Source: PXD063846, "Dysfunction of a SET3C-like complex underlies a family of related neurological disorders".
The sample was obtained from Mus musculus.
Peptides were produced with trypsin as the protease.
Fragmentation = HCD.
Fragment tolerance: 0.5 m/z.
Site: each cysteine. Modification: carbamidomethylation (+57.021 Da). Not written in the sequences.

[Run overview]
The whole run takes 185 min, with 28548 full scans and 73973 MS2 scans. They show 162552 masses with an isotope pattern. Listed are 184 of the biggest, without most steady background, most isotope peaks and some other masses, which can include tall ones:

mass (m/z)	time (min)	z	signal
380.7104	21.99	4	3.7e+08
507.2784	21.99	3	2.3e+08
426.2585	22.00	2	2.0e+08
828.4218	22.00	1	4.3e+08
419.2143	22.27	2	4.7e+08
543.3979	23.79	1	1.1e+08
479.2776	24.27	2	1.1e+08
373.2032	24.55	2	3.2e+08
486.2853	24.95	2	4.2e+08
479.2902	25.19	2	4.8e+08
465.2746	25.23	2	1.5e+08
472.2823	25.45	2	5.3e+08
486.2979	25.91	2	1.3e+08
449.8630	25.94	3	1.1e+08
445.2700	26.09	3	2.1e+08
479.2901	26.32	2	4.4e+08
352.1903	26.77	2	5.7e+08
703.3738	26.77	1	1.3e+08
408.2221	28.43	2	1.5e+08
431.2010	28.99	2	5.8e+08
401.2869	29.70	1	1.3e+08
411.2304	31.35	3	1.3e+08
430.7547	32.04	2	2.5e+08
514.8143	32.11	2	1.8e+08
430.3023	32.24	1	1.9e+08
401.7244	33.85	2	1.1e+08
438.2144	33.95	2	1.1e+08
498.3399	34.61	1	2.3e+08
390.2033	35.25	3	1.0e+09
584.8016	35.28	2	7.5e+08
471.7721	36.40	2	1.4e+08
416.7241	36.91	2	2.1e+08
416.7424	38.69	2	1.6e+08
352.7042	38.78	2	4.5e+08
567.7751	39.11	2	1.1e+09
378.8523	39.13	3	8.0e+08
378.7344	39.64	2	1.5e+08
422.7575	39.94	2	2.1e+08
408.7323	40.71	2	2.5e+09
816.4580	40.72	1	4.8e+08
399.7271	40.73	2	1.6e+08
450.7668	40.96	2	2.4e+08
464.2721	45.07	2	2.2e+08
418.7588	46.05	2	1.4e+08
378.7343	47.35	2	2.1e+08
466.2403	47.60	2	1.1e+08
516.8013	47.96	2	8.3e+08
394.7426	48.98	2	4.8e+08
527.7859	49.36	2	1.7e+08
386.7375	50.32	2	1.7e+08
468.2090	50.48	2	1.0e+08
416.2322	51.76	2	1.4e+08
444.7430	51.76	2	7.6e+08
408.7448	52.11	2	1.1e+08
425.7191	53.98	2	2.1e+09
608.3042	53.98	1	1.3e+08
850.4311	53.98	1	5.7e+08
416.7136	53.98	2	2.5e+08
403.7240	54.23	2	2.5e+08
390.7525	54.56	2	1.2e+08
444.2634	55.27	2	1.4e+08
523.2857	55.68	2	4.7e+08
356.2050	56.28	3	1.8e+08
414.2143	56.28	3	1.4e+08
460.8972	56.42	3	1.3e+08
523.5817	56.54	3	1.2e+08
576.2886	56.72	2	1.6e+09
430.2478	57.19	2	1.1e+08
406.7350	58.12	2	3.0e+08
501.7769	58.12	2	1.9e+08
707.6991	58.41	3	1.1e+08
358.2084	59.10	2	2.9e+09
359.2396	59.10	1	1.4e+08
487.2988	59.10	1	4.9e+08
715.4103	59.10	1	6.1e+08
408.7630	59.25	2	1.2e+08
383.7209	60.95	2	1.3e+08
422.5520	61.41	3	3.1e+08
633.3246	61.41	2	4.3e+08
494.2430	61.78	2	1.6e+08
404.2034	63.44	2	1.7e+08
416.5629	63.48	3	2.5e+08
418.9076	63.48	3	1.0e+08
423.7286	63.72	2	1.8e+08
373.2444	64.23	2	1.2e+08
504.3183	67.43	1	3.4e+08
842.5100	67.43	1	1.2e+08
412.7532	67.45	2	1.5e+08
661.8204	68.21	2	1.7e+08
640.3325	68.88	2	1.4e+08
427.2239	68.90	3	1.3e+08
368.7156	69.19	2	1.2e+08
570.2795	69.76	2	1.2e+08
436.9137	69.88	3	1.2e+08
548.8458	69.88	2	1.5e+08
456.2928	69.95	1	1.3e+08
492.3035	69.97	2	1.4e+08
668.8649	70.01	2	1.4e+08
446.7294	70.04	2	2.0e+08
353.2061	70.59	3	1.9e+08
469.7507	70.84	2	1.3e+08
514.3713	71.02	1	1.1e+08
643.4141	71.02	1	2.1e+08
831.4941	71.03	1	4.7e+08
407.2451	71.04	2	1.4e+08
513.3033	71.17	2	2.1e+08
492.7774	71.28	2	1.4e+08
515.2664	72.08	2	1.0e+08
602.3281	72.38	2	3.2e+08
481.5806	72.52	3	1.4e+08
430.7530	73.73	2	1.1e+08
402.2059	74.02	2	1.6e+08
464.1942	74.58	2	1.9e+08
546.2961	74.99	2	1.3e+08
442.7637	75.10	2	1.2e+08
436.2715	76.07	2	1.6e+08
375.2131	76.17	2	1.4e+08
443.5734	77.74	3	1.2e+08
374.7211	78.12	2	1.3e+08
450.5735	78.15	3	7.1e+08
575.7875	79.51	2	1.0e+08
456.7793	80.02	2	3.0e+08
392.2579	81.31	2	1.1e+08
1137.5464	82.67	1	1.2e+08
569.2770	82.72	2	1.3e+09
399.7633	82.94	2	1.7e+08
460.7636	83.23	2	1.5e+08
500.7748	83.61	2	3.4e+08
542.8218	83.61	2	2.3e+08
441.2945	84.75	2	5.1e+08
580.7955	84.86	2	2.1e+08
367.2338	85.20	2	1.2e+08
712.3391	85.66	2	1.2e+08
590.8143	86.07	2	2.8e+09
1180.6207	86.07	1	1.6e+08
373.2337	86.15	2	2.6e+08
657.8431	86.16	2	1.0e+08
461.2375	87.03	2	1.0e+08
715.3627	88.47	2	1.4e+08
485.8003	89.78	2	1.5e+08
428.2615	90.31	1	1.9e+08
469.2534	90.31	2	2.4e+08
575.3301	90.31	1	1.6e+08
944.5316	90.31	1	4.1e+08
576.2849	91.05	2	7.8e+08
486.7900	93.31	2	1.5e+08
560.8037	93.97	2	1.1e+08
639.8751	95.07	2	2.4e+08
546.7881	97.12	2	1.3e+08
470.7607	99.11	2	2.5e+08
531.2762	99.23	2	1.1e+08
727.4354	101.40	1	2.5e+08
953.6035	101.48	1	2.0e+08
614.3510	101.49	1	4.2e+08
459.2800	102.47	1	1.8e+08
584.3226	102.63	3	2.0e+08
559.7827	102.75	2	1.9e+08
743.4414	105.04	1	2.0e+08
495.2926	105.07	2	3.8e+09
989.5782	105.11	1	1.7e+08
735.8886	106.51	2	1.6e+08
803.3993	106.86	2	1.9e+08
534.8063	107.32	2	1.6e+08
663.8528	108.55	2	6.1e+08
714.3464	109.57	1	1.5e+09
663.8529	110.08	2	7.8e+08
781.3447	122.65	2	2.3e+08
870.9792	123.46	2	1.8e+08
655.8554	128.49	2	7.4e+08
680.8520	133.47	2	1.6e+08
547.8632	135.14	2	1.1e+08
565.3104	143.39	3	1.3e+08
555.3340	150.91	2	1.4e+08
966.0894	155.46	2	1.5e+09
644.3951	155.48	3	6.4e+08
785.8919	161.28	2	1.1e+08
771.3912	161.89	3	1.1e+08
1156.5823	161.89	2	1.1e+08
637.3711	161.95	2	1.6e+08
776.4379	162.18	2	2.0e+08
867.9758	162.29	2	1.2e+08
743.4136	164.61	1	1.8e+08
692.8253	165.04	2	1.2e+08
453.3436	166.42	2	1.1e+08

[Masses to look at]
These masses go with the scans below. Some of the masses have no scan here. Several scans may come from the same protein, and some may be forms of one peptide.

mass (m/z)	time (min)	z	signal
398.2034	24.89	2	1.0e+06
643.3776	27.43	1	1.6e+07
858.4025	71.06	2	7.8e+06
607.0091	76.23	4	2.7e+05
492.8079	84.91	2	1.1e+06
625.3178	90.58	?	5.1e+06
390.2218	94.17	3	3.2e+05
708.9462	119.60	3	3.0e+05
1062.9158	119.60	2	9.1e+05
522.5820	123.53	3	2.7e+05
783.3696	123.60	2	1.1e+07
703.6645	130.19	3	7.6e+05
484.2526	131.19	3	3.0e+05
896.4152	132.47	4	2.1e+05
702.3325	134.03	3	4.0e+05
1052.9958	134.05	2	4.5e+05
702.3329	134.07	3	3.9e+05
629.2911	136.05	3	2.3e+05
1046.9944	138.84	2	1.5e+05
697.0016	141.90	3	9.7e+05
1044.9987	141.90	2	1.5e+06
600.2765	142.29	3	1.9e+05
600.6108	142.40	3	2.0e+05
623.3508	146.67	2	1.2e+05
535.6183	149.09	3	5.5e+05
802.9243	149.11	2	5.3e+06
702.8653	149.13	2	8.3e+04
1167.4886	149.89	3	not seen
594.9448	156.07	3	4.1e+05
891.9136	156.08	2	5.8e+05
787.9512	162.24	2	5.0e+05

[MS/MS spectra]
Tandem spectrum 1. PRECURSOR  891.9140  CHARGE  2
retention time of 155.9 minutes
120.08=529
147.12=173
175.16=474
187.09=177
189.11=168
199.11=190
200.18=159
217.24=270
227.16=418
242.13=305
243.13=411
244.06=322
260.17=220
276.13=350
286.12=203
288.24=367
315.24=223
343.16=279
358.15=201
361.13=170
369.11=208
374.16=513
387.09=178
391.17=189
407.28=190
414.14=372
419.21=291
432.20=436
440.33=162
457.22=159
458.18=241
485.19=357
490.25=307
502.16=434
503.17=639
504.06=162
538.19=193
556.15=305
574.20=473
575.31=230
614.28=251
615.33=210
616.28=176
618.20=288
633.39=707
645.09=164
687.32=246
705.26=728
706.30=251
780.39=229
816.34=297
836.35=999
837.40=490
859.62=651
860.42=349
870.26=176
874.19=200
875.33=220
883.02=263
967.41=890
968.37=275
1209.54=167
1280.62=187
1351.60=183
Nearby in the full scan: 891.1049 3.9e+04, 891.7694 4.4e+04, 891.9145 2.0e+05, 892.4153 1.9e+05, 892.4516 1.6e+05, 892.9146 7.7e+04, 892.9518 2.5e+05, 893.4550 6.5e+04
Candidate sequences: {"DTSGAAALEMMSQAMIR": "99%"}
Source protein: RNA polymerase II-associated factor 1 homolog (Paf1, Q8K2T8)
Labelled peaks: y1 (175.16), a2 (189.11), b2-18 (199.11), a3 (276.13), b3-18 (286.12), y2 (288.24), b4-18 (343.16), b4 (361.13), b5-18 (414.14), y3 (419.21), b5 (432.20), b6-18 (485.19), y4 (490.25), b6 (503.17), b6 isotope (504.06), b7-18 (556.15), b7 (574.20), b7 isotope (575.31), y5 (618.20), b8 (687.32), y6 (705.26), y6 isotope (706.30), b9 (816.34), y7 (836.35), y7 isotope (837.40), precursor-18^2 (883.02), y8 (967.41), y8 isotope (968.37), y10 (1209.54), y11 (1280.62), y12 (1351.60)

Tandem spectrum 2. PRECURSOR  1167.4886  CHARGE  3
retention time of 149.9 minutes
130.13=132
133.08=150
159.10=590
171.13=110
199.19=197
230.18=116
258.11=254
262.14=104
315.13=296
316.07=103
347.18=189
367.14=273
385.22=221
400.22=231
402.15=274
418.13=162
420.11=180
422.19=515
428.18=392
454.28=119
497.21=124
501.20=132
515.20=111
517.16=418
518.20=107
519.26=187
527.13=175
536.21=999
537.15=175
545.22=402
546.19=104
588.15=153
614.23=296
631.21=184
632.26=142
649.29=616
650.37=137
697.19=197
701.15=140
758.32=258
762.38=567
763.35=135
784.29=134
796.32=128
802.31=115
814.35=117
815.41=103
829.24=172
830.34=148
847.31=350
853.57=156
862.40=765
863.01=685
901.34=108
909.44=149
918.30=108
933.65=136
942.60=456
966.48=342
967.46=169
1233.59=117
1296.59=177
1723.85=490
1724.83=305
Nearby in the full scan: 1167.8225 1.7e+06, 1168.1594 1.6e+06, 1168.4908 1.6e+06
Candidate sequences: {"CGDSPNSEGETVPTWCPCGLSQDGFLLNCDK": "99%"}
Labelled peaks: y1-17 (130.13), a1 (133.08), immonium W (159.10), y2 (262.14), b3-18 (315.13), b4-18 (402.15), b4 (420.11), y3 (422.19), b5 (517.16), y4-17 (519.26), y4 (536.21), y4 isotope (537.15), b6-17 (614.23), b6 (631.21), y5 (649.29), y5 isotope (650.37), b7-17 (701.15), y6 (762.38), y6 isotope (763.35), b8-18 (829.24), b8 (847.31), y15-18^2 (853.57), y15^2 (862.40), y7 (909.44), y16-18^2 (933.65), y16^2 (942.60), y8 (966.48), y8 isotope (967.46), b12 (1233.59), y11 (1296.59), y15 (1723.85), y15 isotope (1724.83)

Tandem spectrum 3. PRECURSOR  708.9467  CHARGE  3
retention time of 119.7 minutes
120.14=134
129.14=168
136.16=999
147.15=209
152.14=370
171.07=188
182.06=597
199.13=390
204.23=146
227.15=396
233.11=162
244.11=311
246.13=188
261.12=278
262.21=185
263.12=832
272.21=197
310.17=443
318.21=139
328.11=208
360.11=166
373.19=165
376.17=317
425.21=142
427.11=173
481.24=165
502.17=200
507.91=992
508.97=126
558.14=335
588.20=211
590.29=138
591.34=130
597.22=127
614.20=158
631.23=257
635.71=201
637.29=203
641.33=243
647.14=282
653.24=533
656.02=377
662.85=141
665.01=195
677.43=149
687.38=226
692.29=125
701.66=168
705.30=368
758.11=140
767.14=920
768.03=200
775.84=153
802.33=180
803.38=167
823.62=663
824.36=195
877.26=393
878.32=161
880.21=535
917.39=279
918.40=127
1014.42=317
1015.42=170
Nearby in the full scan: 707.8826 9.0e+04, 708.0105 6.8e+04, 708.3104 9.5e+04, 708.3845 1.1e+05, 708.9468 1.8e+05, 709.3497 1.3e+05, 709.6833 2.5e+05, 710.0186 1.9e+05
Candidate sequences: {"DQEEEMDYAPDDVYDYK": "99%"}
Source protein: RNA polymerase II-associated factor 1 homolog (Paf1, Q8K2T8)
Labelled peaks: y1-18 (129.14), immonium Y (136.16), y1 (147.15), b2 (244.11), y2 (310.17), b3 (373.19), y3 (425.21), b4 (502.17), y8^2 (507.91), y4 (588.20), b5-17 (614.20), b5 (631.23), b11-18^2 (653.24), y5 (687.38), y6 (802.33), b7 (877.26), b7 isotope (878.32), y7 (917.39), y7 isotope (918.40), y8 (1014.42), y8 isotope (1015.42)

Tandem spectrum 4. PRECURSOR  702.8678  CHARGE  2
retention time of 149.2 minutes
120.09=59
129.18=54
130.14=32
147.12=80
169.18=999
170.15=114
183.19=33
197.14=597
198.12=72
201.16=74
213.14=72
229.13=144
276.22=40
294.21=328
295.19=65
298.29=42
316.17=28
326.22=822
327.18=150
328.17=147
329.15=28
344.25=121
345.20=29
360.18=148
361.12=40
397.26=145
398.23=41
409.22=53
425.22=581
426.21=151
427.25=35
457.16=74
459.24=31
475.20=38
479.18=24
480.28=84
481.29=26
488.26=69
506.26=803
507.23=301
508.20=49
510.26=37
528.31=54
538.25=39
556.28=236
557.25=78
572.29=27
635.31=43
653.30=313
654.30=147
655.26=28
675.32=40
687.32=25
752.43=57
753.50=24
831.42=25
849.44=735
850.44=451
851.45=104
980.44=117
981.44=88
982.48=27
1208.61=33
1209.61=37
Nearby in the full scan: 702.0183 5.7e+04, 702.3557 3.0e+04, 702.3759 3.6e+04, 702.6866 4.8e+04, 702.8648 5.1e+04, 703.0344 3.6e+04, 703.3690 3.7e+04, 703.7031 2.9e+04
Candidate sequences: {"PVEVMPVFPDFK": "99%"}
Source protein: RNA polymerase II-associated factor 1 homolog (Paf1, Q8K2T8)
Labelled peaks: immonium F (120.09), y1-18 (129.18), y1 (147.12), a2 (169.18), b2 (197.14), y2-18 (276.22), y2 (294.21), a3 (298.29), b3 (326.22), a4 (397.26), y3 (409.22), b4 (425.22), b4 isotope (426.21), y4-18 (488.26), y4 (506.26), y4 isotope (507.23), a5 (528.31), b5-18 (538.25), b5 (556.28), b5 isotope (557.25), y5 or b6 (653.30), y7-18 (831.42), y7 (849.44), y7 isotope (850.44), y8 (980.44), y8 isotope (981.44), y10 (1208.61)

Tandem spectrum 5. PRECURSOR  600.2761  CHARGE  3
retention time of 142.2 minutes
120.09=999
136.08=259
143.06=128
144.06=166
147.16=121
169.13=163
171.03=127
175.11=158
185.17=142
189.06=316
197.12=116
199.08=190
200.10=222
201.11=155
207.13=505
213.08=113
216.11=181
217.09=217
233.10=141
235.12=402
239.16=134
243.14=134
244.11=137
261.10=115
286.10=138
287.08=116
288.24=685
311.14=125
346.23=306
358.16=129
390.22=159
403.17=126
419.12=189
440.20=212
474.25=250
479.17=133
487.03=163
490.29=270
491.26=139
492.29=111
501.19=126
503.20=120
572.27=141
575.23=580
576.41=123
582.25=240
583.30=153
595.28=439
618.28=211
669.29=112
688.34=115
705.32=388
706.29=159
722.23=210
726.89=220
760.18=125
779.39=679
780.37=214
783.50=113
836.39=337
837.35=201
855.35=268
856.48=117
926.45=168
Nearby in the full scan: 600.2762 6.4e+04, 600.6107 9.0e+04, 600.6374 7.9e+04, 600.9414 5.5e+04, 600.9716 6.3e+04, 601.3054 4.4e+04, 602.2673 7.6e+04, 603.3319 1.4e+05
Relative to scan 1, this peptide measures about 15.99 Da heavier. Shared peaks include that scan's b6, y1, y2, y4, y5, y6 and y7.
Candidate sequences: {"DTSGAAALEM[Oxidation]MSQAMIR": "75%", "DTSGAAALEMM[Oxidation]SQAMIR": "20%"}
Positional isomers that this scan does not fully resolve.
Source protein: RNA polymerase II-associated factor 1 homolog (Paf1, Q8K2T8)
Labelled peaks for the first candidate: y1 (175.11), a2 (189.06), b2-18 (199.08), b2 (217.09), b3-18 (286.10), y2 (288.24), y4 (490.29), b6 (503.20), b12-18^2 (582.25), y5 (618.28), b8-18 (669.29), y6-17 (688.34), y6 (705.32), y6 isotope (706.29), y7 (836.39), y7 isotope (837.35)

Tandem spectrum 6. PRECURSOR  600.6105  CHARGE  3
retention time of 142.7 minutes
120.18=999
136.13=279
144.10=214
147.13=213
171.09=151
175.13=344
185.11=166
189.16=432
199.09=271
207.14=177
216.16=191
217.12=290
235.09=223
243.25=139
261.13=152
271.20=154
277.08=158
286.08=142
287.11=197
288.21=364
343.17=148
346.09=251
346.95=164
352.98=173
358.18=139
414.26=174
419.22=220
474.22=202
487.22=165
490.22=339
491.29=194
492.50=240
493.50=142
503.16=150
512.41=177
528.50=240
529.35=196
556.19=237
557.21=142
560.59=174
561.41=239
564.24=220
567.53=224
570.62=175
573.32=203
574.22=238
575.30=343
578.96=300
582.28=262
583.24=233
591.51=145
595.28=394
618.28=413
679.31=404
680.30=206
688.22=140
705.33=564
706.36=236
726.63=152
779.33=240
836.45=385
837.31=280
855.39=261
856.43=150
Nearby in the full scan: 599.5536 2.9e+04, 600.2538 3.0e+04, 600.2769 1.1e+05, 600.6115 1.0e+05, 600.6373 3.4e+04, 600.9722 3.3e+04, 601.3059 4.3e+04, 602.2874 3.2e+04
Candidate sequences: {"DTSGAAALEM[Oxidation]MSQAMIR as its M+1 isotope": "90%", "DTSGAAALEMM[Oxidation]SQAMIR as its M+1 isotope": "5%"}
Positional isomers that this scan does not fully resolve.
Source protein: RNA polymerase II-associated factor 1 homolog (Paf1, Q8K2T8)
Labelled peaks for the first candidate: y1 (175.13), a2 (189.16), b2-18 (199.09), b2 (217.12), y2-17 (271.20), b3-18 (286.08), y2 (288.21), y3 (419.22), y4 (490.22), y8^2 (492.50), b6 (503.16), b7-18 (556.19), b7 (574.22), b12^2 (591.51), y5 (618.28), y6 (705.33), y6 isotope (706.36), y7 (836.45)

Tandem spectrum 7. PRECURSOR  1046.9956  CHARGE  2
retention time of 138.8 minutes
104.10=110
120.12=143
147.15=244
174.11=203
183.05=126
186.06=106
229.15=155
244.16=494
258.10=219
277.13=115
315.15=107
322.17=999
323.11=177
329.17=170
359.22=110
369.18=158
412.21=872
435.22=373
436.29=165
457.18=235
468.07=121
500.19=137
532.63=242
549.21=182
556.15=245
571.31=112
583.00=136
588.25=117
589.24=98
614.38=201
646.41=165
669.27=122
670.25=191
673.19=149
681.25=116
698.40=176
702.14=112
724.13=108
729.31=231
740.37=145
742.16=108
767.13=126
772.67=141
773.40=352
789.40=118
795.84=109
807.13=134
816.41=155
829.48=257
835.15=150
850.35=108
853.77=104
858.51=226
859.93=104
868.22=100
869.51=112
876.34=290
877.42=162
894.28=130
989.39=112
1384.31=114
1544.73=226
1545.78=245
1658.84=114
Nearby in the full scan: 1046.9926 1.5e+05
Candidate sequences: {"MW[Trp->Kynurenin]INPCAQVIFDSDPAPK": "85%"}
Source protein: RNA polymerase II-associated factor 1 homolog (Paf1, Q8K2T8)
Labelled peaks: immonium F (120.12), y1 (147.15), y2 (244.16), y3 (315.15), b2 (322.17), y4 (412.21), b3 (435.22), b4 (549.21), y6 (614.38), b5 (646.41), y7 (729.31), b6-17 (789.40), y8 (876.34), y9 (989.39), y14 (1544.73), y14 isotope (1545.78), y15 (1658.84)

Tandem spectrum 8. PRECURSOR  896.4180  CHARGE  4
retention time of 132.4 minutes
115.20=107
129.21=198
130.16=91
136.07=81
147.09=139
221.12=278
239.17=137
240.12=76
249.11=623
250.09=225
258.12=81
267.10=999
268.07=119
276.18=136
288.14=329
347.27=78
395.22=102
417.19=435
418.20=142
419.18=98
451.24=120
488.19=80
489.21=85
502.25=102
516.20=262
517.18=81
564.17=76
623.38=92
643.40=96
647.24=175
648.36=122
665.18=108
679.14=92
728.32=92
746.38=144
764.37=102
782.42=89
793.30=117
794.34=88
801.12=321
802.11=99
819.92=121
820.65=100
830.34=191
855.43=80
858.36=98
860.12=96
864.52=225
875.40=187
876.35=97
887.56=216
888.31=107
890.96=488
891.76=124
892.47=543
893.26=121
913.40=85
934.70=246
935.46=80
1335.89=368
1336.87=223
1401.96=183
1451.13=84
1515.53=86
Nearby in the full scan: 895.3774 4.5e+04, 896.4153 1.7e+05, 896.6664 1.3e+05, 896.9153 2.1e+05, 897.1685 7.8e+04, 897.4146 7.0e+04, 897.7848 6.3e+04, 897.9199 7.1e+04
Candidate sequences: {"EHPW[Trp->Kynurenin]EVMPDLYFYRDPEEIEKEEQAAAEK": "85%"}
Source protein: Small ribosomal subunit protein uS2 (Rpsa, P14206)
Labelled peaks: immonium Y (136.07), y1 (147.09), a2 (239.17), b2-18 (249.11), y2-18 (258.12), b2 (267.10), y2 (276.18), y3 (347.27), y4 (418.20), y5 (489.21), y9^2 (502.25), y11^2 or b14^3 (623.38), b5-18 (665.18), y7-18 or y18^3 (728.32), y7 (746.38), b6-18 (764.37), b6 (782.42), y14^2 (801.12), y15^2 or y8-17 (858.36), y8 (875.40), y8 isotope (876.35), y22^3 (890.96), b7 (913.40), b14^2 or y23^3 (934.70), y22^2 (1335.89), y24^2 (1451.13), y25^2 (1515.53)

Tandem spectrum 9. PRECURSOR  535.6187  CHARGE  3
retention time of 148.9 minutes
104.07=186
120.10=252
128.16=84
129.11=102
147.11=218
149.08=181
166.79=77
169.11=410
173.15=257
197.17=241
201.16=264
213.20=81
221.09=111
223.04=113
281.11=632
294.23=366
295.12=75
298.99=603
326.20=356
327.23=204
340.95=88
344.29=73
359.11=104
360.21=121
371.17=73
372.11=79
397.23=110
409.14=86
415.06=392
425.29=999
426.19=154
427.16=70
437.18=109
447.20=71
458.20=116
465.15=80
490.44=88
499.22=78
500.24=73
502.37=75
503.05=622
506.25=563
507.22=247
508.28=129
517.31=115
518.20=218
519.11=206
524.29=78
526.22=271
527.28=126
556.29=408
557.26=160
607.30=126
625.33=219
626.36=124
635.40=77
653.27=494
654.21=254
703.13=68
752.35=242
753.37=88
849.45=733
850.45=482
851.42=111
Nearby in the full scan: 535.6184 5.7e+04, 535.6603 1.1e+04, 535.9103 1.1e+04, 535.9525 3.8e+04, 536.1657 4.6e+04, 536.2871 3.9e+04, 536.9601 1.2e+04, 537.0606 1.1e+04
Relative to scan 4, the neutral mass is about 200.11 Da heavier. Shared peaks include that scan's y1, y2, y3, y4 and y7. Shifted by that mass: scan 4's b2 to 397.23 (b4 here), b3 to 526.22 (b5 here), b4 to 625.33 (b6 here).
Candidate sequences: {"VTPVEVMPVFPDFK": "99%"}
Source protein: RNA polymerase II-associated factor 1 homolog (Paf1, Q8K2T8)
Labelled peaks: immonium M (104.07), immonium F (120.10), y1-18 (129.11), y1 (147.11), a2 (173.15), b2 (201.16), y2 (294.23), b4 (397.23), y3 (409.14), y7^2 (425.29), y4 (506.25), y4 isotope (507.22), b5 (526.22), b5 isotope (527.28), b6-18 (607.30), b6 (625.33), y5-18 (635.40), y5 (653.27), y5 isotope (654.21), y12^2 (703.13), y6 (752.35), y7 (849.45), y7 isotope (850.45)

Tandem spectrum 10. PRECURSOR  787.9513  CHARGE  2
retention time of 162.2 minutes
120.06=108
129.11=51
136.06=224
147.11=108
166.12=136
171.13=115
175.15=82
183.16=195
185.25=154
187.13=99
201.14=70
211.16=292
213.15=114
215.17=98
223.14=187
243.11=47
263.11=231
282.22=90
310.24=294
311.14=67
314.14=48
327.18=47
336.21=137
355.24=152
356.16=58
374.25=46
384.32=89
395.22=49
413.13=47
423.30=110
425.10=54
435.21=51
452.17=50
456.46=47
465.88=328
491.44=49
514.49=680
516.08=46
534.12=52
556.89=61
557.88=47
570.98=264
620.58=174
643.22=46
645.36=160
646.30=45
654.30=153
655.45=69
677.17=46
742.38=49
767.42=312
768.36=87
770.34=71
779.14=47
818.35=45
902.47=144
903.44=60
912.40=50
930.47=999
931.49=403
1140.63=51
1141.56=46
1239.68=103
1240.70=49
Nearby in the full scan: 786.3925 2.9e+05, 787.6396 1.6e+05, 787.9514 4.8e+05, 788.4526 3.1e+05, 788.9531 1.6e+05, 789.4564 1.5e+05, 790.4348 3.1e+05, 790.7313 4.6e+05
Candidate sequences: {"RVVPSDLYPLVLGF": "99%"}
Labelled peaks: immonium F (120.06), a1 (129.11), immonium Y (136.06), y1 (166.12), y2 (223.14), a3 (327.18), y3 (336.21), b3 (355.24), b7^2 (384.32), b4 (452.17), b8^2 (465.88), b9^2 (514.49), b10^2 (570.98), b11^2 (620.58), y6 (645.36), y6 isotope (646.30), b6 (654.30), b6 isotope (655.45), b7 (767.42), b7 isotope (768.36), precursor-18^2 (779.14), a8 (902.47), b8-18 (912.40), b8 (930.47), b8 isotope (931.49), b10 (1140.63), b10 isotope (1141.56), b11 (1239.68), b11 isotope (1240.70)

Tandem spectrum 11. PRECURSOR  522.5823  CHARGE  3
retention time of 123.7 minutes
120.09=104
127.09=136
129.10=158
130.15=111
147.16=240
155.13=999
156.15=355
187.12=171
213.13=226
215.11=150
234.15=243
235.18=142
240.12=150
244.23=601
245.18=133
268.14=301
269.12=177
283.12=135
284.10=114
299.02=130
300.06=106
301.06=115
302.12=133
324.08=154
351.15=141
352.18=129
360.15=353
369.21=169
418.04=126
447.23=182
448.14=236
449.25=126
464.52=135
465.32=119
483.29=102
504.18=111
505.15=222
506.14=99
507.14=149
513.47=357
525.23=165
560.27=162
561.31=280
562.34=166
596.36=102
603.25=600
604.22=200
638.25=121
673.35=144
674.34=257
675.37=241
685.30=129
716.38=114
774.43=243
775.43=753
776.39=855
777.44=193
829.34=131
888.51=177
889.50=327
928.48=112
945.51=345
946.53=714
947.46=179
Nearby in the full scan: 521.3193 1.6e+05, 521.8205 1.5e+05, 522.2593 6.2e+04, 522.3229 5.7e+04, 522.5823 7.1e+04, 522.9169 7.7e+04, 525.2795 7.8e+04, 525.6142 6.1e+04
Candidate sequences: {"YCNSLPDIPFDPK": "99%"}
Source protein: RNA polymerase II-associated factor 1 homolog (Paf1, Q8K2T8)
Labelled peaks: immonium F (120.09), y1-18 (129.10), y1 (147.16), y2 (244.23), b2 (324.08), b4-18 (507.14), b4 (525.23), y5 (603.25), y5 isotope (604.22), b5 (638.25), y6 (716.38), y8 (928.48)

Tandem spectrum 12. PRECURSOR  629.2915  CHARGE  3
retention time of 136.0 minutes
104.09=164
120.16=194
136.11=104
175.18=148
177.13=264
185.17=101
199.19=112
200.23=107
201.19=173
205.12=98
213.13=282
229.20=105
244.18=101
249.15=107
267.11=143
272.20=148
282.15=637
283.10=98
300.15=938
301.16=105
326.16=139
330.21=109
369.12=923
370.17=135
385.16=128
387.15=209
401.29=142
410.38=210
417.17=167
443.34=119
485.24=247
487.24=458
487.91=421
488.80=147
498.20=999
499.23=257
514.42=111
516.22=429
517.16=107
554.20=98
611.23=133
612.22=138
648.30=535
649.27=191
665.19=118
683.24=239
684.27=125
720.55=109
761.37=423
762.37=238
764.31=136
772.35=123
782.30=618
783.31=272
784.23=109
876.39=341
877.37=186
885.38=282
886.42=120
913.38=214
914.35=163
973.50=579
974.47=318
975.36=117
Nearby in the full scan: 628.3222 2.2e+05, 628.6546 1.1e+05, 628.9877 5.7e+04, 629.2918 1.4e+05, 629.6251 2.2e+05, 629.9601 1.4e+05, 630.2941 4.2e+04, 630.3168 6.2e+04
Relative to scan 8, this peptide measures about 1696.79 Da lighter. Recurring here: that scan's b2, b6 and b7. Shifted by that mass, divided by the ion's charge: scan 8's y22^2 to 487.24 (y7^2 here).
Candidate sequences: {"EHPW[Trp->Kynurenin]EVMPDLYFYR": "85%"}
Source protein: Small ribosomal subunit protein uS2 (Rpsa, P14206)
Labelled peaks: immonium M (104.09), immonium F (120.16), immonium Y (136.11), y1 (175.18), b2 (267.11), y3 (485.24), y7^2 (487.24), b4 (554.20), y4 (648.30), y4 isotope (649.27), b5 (683.24), b5 isotope (684.27), y5 (761.37), y5 isotope (762.37), b6-18 (764.31), b6 (782.30), b6 isotope (783.31), y6 (876.39), y6 isotope (877.37), b7 (913.38), y7 (973.50), y7 isotope (974.47)

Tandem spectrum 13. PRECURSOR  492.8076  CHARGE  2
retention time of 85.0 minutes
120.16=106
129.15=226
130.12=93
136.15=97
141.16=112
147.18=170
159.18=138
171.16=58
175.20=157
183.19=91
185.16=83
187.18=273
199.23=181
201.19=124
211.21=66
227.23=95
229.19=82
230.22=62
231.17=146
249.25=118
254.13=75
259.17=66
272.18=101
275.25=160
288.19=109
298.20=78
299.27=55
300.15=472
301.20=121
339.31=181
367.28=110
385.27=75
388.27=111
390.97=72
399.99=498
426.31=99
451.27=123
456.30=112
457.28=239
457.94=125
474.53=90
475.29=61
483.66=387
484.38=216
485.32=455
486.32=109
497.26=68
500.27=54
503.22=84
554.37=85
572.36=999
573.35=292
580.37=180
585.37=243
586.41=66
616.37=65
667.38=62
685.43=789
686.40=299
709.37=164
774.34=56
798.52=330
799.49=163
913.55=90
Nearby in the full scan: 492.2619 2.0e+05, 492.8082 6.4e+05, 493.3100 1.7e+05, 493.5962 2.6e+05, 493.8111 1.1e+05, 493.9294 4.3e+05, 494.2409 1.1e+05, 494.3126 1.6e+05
Candidate sequences: {"ADLLSPLKK": "99%"}
Labelled peaks: y1 (147.18), b2 (187.18), a3 (272.18), y2 (275.25), b3 (300.15), a4 (385.27), y3 (388.27), y7^2 (399.99), y8^2 (457.28), precursor-18^2 (483.66), y4 (485.32), y4 isotope (486.32), b5 (500.27), y5-18 (554.37), y5 (572.36), y5 isotope (573.35), y6-18 (667.38), y6 (685.43), y6 isotope (686.40), y7 (798.52), y7 isotope (799.49), y8 (913.55)

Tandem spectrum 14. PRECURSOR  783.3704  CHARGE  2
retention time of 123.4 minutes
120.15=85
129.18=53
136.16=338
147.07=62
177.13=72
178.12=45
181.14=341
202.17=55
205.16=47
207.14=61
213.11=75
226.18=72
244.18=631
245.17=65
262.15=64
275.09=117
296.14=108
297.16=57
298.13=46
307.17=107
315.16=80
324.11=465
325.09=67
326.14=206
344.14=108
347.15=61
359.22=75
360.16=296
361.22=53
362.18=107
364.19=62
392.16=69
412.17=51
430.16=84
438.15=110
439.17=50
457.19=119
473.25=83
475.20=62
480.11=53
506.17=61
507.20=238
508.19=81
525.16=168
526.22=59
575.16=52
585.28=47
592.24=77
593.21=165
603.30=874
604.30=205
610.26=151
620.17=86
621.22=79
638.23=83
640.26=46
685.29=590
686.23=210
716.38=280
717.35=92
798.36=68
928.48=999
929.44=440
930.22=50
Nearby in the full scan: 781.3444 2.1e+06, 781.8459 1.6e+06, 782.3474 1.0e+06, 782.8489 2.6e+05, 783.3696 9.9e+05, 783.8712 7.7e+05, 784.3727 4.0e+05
The same neutral mass as scan 11, in a different charge state and at about the same time. The peaks in common include that scan's b2, b4, b5, y1, y2, y5, y6 and y8.
Candidate sequences: {"YCNSLPDIPFDPK": "99%"}
Source protein: RNA polymerase II-associated factor 1 homolog (Paf1, Q8K2T8)
Labelled peaks: immonium F (120.15), y1-18 (129.18), y1 (147.07), y2-18 (226.18), y2 (244.18), a2 (296.14), b2 (324.11), y3 (359.22), b3 (438.15), y4 (506.17), b4-18 (507.20), b4 (525.16), b4 isotope (526.22), y5-18 (585.28), y5 (603.30), y5 isotope (604.30), a5 (610.26), b5-18 (620.17), b5 (638.23), y6 (716.38), y8 (928.48), y8 isotope (929.44)

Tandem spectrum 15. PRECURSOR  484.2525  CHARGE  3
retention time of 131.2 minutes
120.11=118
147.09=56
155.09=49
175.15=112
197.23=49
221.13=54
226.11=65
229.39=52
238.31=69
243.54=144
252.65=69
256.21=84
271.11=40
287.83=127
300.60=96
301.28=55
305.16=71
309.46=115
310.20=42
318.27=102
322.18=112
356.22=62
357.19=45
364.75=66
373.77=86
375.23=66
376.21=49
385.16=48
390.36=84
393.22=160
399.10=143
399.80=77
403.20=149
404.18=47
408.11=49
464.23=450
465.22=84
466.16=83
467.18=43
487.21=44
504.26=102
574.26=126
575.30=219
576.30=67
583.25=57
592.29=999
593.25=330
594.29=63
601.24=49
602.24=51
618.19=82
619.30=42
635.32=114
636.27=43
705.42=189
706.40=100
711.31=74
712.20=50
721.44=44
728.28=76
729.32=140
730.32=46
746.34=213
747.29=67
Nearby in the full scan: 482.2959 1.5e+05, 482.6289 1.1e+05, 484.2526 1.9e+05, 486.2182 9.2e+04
Candidate sequences: {"PGTFTNQIQAAFR": "99%"}
Source protein: Small ribosomal subunit protein uS2 (Rpsa, P14206)
Labelled peaks: immonium F (120.11), b2 (155.09), y1 (175.15), b3 (256.21), b6-18^2 (300.60), y2-17 (305.16), y2 (322.18), b7^2 (373.77), b4-18 (385.16), y3 (393.22), b4 (403.20), b4 isotope (404.18), y4 (464.23), y4 isotope (465.22), b5 (504.26), y5-18 (574.26), y5-17 (575.30), y5-17 isotope (576.30), y5 (592.29), y5 isotope (593.25), b6 (618.19), b6 isotope (619.30), y6 (705.42), y6 isotope (706.40), b7-17 (729.32), b7-17 isotope (730.32), b7 (746.34), b7 isotope (747.29)

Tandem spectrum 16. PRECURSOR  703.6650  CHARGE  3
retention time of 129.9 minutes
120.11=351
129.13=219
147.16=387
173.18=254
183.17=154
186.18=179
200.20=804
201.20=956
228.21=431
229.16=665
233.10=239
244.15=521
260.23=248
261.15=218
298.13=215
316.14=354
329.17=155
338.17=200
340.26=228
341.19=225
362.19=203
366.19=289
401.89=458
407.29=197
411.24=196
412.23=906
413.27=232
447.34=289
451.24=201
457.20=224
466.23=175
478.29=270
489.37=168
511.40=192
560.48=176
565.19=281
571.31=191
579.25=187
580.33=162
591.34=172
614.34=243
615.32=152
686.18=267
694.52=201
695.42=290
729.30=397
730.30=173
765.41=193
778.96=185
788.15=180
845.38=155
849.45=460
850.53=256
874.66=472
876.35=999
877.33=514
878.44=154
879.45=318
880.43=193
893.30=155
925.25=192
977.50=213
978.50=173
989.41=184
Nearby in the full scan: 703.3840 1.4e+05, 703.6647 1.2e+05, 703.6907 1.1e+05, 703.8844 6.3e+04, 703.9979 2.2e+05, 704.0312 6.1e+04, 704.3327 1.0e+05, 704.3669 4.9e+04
Compared with scan 7, this peptide measures about 16.00 Da heavier. Shared peaks include that scan's y1, y2, y4, y6, y7, y8 and y9. Shifted by that mass: that scan's b2 to 338.17, b3 to 451.24, b4 to 565.19.
Candidate sequences: {"M[Oxidation]W[Trp->Kynurenin]INPCAQVIFDSDPAPK": "90%"}
Source protein: RNA polymerase II-associated factor 1 homolog (Paf1, Q8K2T8)
Labelled peaks: immonium F (120.11), y1 (147.16), y2 (244.15), y3-17 (298.13), b2 (338.17), y4 (412.23), y4 isotope (413.27), b3 (451.24), b4 (565.19), y6 (614.34), y7 (729.30), y7 isotope (730.30), b14^2 (849.45), y8 (876.35), y8 isotope (877.33), b7 (893.30), y9 (989.41)

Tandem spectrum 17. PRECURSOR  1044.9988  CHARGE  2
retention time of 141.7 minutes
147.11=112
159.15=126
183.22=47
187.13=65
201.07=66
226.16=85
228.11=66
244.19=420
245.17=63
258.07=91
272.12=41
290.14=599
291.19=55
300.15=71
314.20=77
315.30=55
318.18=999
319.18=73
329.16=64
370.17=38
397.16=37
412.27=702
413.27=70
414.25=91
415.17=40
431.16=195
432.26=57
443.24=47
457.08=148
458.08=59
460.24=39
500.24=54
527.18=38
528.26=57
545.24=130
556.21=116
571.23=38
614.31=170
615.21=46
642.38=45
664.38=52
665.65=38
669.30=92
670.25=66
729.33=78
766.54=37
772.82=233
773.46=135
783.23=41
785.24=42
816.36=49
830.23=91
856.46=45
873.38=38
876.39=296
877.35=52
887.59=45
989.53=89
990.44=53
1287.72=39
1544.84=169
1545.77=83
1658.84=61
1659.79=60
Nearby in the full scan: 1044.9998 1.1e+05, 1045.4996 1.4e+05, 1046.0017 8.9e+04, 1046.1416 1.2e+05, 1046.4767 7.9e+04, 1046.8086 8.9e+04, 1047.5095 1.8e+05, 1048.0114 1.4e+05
Relative to scan 7, this peptide measures about 3.99 Da lighter. The peaks in common include scan 7's y1, y2, y4, y6, y7, y8, y9 and y15. Moved by the same mass: scan 7's b2 to 318.18, b3 to 431.16, b4 to 545.24, b5 to 642.38.
Candidate sequences: {"MWINPCAQVIFDSDPAPK": "99%"}
Source protein: RNA polymerase II-associated factor 1 homolog (Paf1, Q8K2T8)
Labelled peaks: y1 (147.11), immonium W (159.15), y2-18 (226.16), y2 (244.19), a2 (290.14), b2-18 (300.15), b2 (318.18), y4 (412.27), b3 (431.16), b3 isotope (432.26), b4-17 (528.26), b4 (545.24), y6 (614.31), y6 isotope (615.21), b5 (642.38), y7 (729.33), y14^2 (772.82), b6-17 (785.24), y15^2 (830.23), b7-17 (856.46), b7 (873.38), y8 (876.39), y8 isotope (877.35), y9 (989.53), y9 isotope (990.44), y12 (1287.72), y14 or b13-18 (1544.84), y15 (1658.84)

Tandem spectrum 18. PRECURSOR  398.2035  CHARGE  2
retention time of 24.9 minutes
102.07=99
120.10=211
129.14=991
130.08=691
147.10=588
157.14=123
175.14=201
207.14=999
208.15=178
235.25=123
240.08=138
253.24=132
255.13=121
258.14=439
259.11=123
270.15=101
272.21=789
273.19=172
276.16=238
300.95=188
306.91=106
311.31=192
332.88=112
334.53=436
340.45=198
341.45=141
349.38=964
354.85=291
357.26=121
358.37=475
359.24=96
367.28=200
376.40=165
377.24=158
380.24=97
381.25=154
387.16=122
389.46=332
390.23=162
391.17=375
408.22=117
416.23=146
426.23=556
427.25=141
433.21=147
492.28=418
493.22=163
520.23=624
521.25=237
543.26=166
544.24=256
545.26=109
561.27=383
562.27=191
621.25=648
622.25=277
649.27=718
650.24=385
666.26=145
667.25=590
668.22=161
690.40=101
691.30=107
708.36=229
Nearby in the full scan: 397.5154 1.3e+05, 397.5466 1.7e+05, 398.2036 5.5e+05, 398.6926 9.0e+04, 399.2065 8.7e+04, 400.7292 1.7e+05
Candidate sequences: {"KFNGDSK": "98%"}
Source protein: Serine/threonine-protein kinase RIO3 (Riok3, Q9DBU3)
Labelled peaks: immonium F (120.10), y1-18 (129.14), y1 (147.10), b2-18 (258.14), b2 (276.16), precursor-18^2 (389.46), b3 (390.23), y5 (520.23), y5 isotope (521.25), b5-18 (544.24), b6 (649.27), b6 isotope (650.24), y6 (667.25), y6 isotope (668.22)

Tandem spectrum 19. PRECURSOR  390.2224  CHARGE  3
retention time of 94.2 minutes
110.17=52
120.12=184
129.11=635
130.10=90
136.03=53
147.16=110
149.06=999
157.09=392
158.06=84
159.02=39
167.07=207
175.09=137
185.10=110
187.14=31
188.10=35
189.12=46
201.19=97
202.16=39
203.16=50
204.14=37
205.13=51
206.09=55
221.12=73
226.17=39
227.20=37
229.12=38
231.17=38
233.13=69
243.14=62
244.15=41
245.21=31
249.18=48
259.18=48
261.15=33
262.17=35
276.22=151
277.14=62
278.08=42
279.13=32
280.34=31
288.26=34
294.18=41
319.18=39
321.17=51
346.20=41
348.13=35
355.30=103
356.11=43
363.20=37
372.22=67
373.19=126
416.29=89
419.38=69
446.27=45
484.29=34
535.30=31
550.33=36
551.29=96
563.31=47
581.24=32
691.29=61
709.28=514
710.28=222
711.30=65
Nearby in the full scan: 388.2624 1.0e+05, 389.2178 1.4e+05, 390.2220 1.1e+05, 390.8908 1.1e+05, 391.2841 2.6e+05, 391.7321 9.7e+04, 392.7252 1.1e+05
Candidate sequences: unknown

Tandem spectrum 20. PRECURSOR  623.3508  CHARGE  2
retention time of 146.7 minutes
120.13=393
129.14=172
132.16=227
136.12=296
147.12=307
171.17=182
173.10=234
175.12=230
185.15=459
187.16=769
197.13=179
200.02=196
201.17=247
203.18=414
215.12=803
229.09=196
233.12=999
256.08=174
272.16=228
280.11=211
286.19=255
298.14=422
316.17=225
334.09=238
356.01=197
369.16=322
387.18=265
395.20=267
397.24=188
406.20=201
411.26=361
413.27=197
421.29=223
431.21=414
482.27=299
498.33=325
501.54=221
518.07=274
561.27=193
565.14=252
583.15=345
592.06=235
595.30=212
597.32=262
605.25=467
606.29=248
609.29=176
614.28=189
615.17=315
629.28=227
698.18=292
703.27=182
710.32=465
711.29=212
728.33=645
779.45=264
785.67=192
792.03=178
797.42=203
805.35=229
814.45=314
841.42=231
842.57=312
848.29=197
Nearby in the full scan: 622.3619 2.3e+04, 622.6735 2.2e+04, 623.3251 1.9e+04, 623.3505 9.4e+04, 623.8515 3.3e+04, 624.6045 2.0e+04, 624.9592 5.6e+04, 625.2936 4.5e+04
Candidate sequences: {"ITTDPTVLATTL": "99%"}
Labelled peaks: y1 (132.16), a2 (187.16), b2-18 (197.13), b2 (215.12), y2 (233.12), b3-18 (298.14), b3 (316.17), y3 (334.09), y4-18 (387.18), b4-18 (413.27), b4 (431.21), precursor-18^2 (614.28), b6 (629.28), b7-18 (710.32), b7-18 isotope (711.29), b7 (728.33), y8-18 (797.42), b8 (841.42)

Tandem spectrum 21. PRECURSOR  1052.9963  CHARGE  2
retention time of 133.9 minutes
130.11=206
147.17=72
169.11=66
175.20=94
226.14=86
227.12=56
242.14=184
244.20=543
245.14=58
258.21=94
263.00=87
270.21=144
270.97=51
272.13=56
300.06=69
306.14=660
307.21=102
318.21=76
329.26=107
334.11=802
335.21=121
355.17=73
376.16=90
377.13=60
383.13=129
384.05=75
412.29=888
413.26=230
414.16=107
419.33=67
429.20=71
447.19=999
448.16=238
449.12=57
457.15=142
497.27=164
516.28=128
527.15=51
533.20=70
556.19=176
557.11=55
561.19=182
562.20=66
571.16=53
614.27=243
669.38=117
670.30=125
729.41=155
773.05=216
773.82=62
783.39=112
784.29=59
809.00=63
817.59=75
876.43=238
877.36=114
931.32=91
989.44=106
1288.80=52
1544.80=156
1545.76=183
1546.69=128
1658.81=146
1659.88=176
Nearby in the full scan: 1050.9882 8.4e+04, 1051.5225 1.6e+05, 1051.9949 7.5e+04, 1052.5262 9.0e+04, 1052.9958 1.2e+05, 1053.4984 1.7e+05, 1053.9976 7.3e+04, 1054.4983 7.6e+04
Compared with scan 16, the neutral mass is about 4.00 Da lighter. The peaks in common include scan 16's y1, y2, y4, y6, y7 and y8. Shifted by that mass: scan 16's b2 to 334.11, b3 to 447.19, b4 to 561.19.
Candidate sequences: {"M[Oxidation]WINPCAQVIFDSDPAPK": "99%"}
Source protein: RNA polymerase II-associated factor 1 homolog (Paf1, Q8K2T8)
Labelled peaks: y1-17 (130.11), y1 (147.17), y2-18 (226.14), y2 (244.20), a2 (306.14), b2 (334.11), y4 (412.29), y4 isotope (413.26), a3 (419.33), b3-18 (429.20), b3 (447.19), b3 isotope (448.16), a4 (533.20), b4 (561.19), b4 isotope (562.20), y6 (614.27), y7 (729.41), y14^2 (773.05), y8 (876.43), y8 isotope (877.36), y9 or a8 (989.44), y14 (1544.80), y14 isotope (1545.76), y15 (1658.81), y15 isotope (1659.88)

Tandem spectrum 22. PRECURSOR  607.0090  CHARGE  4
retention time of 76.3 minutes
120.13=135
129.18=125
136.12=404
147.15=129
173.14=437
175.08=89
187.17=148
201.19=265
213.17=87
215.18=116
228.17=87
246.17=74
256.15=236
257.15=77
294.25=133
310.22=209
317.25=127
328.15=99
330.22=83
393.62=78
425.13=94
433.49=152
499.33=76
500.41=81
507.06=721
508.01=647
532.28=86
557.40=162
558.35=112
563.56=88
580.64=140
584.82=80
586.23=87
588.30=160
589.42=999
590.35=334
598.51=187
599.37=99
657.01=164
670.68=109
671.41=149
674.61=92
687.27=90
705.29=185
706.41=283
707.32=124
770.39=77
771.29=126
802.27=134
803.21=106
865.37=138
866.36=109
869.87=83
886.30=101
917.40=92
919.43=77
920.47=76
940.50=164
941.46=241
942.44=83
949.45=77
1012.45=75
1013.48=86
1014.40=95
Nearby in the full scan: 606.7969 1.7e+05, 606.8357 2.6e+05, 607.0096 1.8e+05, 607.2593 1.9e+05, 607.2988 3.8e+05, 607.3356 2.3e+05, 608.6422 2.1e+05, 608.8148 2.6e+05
Against scan 3, the neutral mass is about 300.19 Da heavier. The peaks in common include that scan's y1, y2, y3, y4, y5, y6, y7 and y8.
Candidate sequences: {"KRDQEEEM[Oxidation]DYAPDDVYDYK": "99%"}
Source protein: RNA polymerase II-associated factor 1 homolog (Paf1, Q8K2T8)
Labelled peaks: y1-18 (129.18), immonium Y (136.12), y1 (147.15), y3^2 (213.17), y2 (310.22), b6^2 (393.62), y3 (425.13), y4 (588.30), b9^2 (589.42), b10^2 (670.68), y5 (687.27), b11^2 (706.41), y6 (802.27), b14^2 (869.87), y7 (917.40), b15^2 (919.43), y15^2 (949.45), y16^2 (1013.48), y8 (1014.40)

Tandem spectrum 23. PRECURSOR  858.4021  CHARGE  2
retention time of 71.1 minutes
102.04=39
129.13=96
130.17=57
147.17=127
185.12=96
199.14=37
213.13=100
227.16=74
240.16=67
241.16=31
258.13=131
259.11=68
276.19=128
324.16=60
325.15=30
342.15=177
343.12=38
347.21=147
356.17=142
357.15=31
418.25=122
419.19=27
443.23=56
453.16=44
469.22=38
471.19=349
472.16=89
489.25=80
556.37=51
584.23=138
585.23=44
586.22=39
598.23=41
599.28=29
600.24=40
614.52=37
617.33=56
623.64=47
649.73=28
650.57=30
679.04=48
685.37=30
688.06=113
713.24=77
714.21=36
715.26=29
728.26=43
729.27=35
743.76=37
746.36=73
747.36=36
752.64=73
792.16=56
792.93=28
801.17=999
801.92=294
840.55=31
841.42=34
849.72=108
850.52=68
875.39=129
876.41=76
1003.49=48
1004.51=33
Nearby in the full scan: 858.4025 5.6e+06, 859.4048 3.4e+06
Relative to scan 8, this peptide measures about 1866.85 Da lighter. The peaks in common include that scan's y1, y2, y3, y4, y5, y7, y8 and y14^2.
Candidate sequences: {"DPEEIEKEEQAAAEK": "99%"}
Source protein: Small ribosomal subunit protein uS2 (Rpsa, P14206)
Labelled peaks: y1-18 (129.13), y1 (147.17), a2 (185.12), b2 (213.13), y2-18 (258.13), y2 (276.19), b3-18 (324.16), b3 (342.15), y3 (347.21), y4 (418.25), y4 isotope (419.19), a4 (443.23), b4-18 (453.16), b4 (471.19), b4 isotope (472.16), y5 (489.25), a5 (556.37), b5 (584.23), b5 isotope (585.23), y6-17 (600.24), y6 (617.33), y12^2 (688.06), b6 (713.24), b6 isotope (714.21), y7 (746.36), y7 isotope (747.36), y14^2 (801.17), b7 (841.42), precursor-18^2 (849.72), y8 (875.39), y8 isotope (876.41), y9 (1003.49), y9 isotope (1004.51)

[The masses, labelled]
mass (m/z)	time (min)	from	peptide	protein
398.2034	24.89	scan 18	KFNGDSK	Riok3
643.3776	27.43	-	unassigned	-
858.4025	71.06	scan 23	DPEEIEKEEQAAAEK	Rpsa
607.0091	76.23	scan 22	KRDQEEEM[Oxidation]DYAPDDVYDYK	Paf1
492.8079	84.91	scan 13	ADLLSPLKK	-
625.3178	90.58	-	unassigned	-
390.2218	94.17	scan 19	unassigned	-
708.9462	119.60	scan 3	DQEEEMDYAPDDVYDYK	Paf1
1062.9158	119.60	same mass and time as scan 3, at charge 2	DQEEEMDYAPDDVYDYK	Paf1
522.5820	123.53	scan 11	YCNSLPDIPFDPK	Paf1
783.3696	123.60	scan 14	YCNSLPDIPFDPK	Paf1
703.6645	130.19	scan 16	M[Oxidation]W[Trp->Kynurenin]INPCAQVIFDSDPAPK	Paf1
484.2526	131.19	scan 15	PGTFTNQIQAAFR	Rpsa
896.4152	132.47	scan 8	EHPW[Trp->Kynurenin]EVMPDLYFYRDPEEIEKEEQAAAEK	Rpsa
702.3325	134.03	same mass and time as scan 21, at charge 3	M[Oxidation]WINPCAQVIFDSDPAPK	Paf1
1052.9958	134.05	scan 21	M[Oxidation]WINPCAQVIFDSDPAPK	Paf1
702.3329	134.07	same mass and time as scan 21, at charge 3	M[Oxidation]WINPCAQVIFDSDPAPK	Paf1
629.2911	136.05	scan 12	EHPW[Trp->Kynurenin]EVMPDLYFYR	Rpsa
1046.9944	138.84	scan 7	MW[Trp->Kynurenin]INPCAQVIFDSDPAPK	Paf1
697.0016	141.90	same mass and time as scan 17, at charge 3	MWINPCAQVIFDSDPAPK	Paf1
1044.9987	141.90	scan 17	MWINPCAQVIFDSDPAPK	Paf1
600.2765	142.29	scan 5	DTSGAAALEM[Oxidation]MSQAMIR (site uncertain)	Paf1
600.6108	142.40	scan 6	DTSGAAALEM[Oxidation]MSQAMIR as its M+1 isotope (site uncertain)	Paf1
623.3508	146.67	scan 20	ITTDPTVLATTL	-
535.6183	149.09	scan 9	VTPVEVMPVFPDFK	Paf1
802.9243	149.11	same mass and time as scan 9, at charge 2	VTPVEVMPVFPDFK	Paf1
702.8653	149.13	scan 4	PVEVMPVFPDFK	Paf1
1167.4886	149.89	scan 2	CGDSPNSEGETVPTWCPCGLSQDGFLLNCDK	-
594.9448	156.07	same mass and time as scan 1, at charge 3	DTSGAAALEMMSQAMIR	Paf1
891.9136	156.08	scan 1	DTSGAAALEMMSQAMIR	Paf1
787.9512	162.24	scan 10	RVVPSDLYPLVLGF	-

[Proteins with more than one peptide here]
- Scans 1, 3, 4, 5, 6, 7, 9, 11, 14, 16, 17, 21 and 22: 7 peptides of RNA polymerase II-associated factor 1 homolog (Paf1, Q8K2T8). These scans cover residues 35-47, 199-247 and 272-290 of its 535 residues.
- Scans 8, 12, 15 and 23: 4 peptides of Small ribosomal subunit protein uS2 (Rpsa, P14206). These scans cover residues 105-117 and 192-220 of its 295 residues.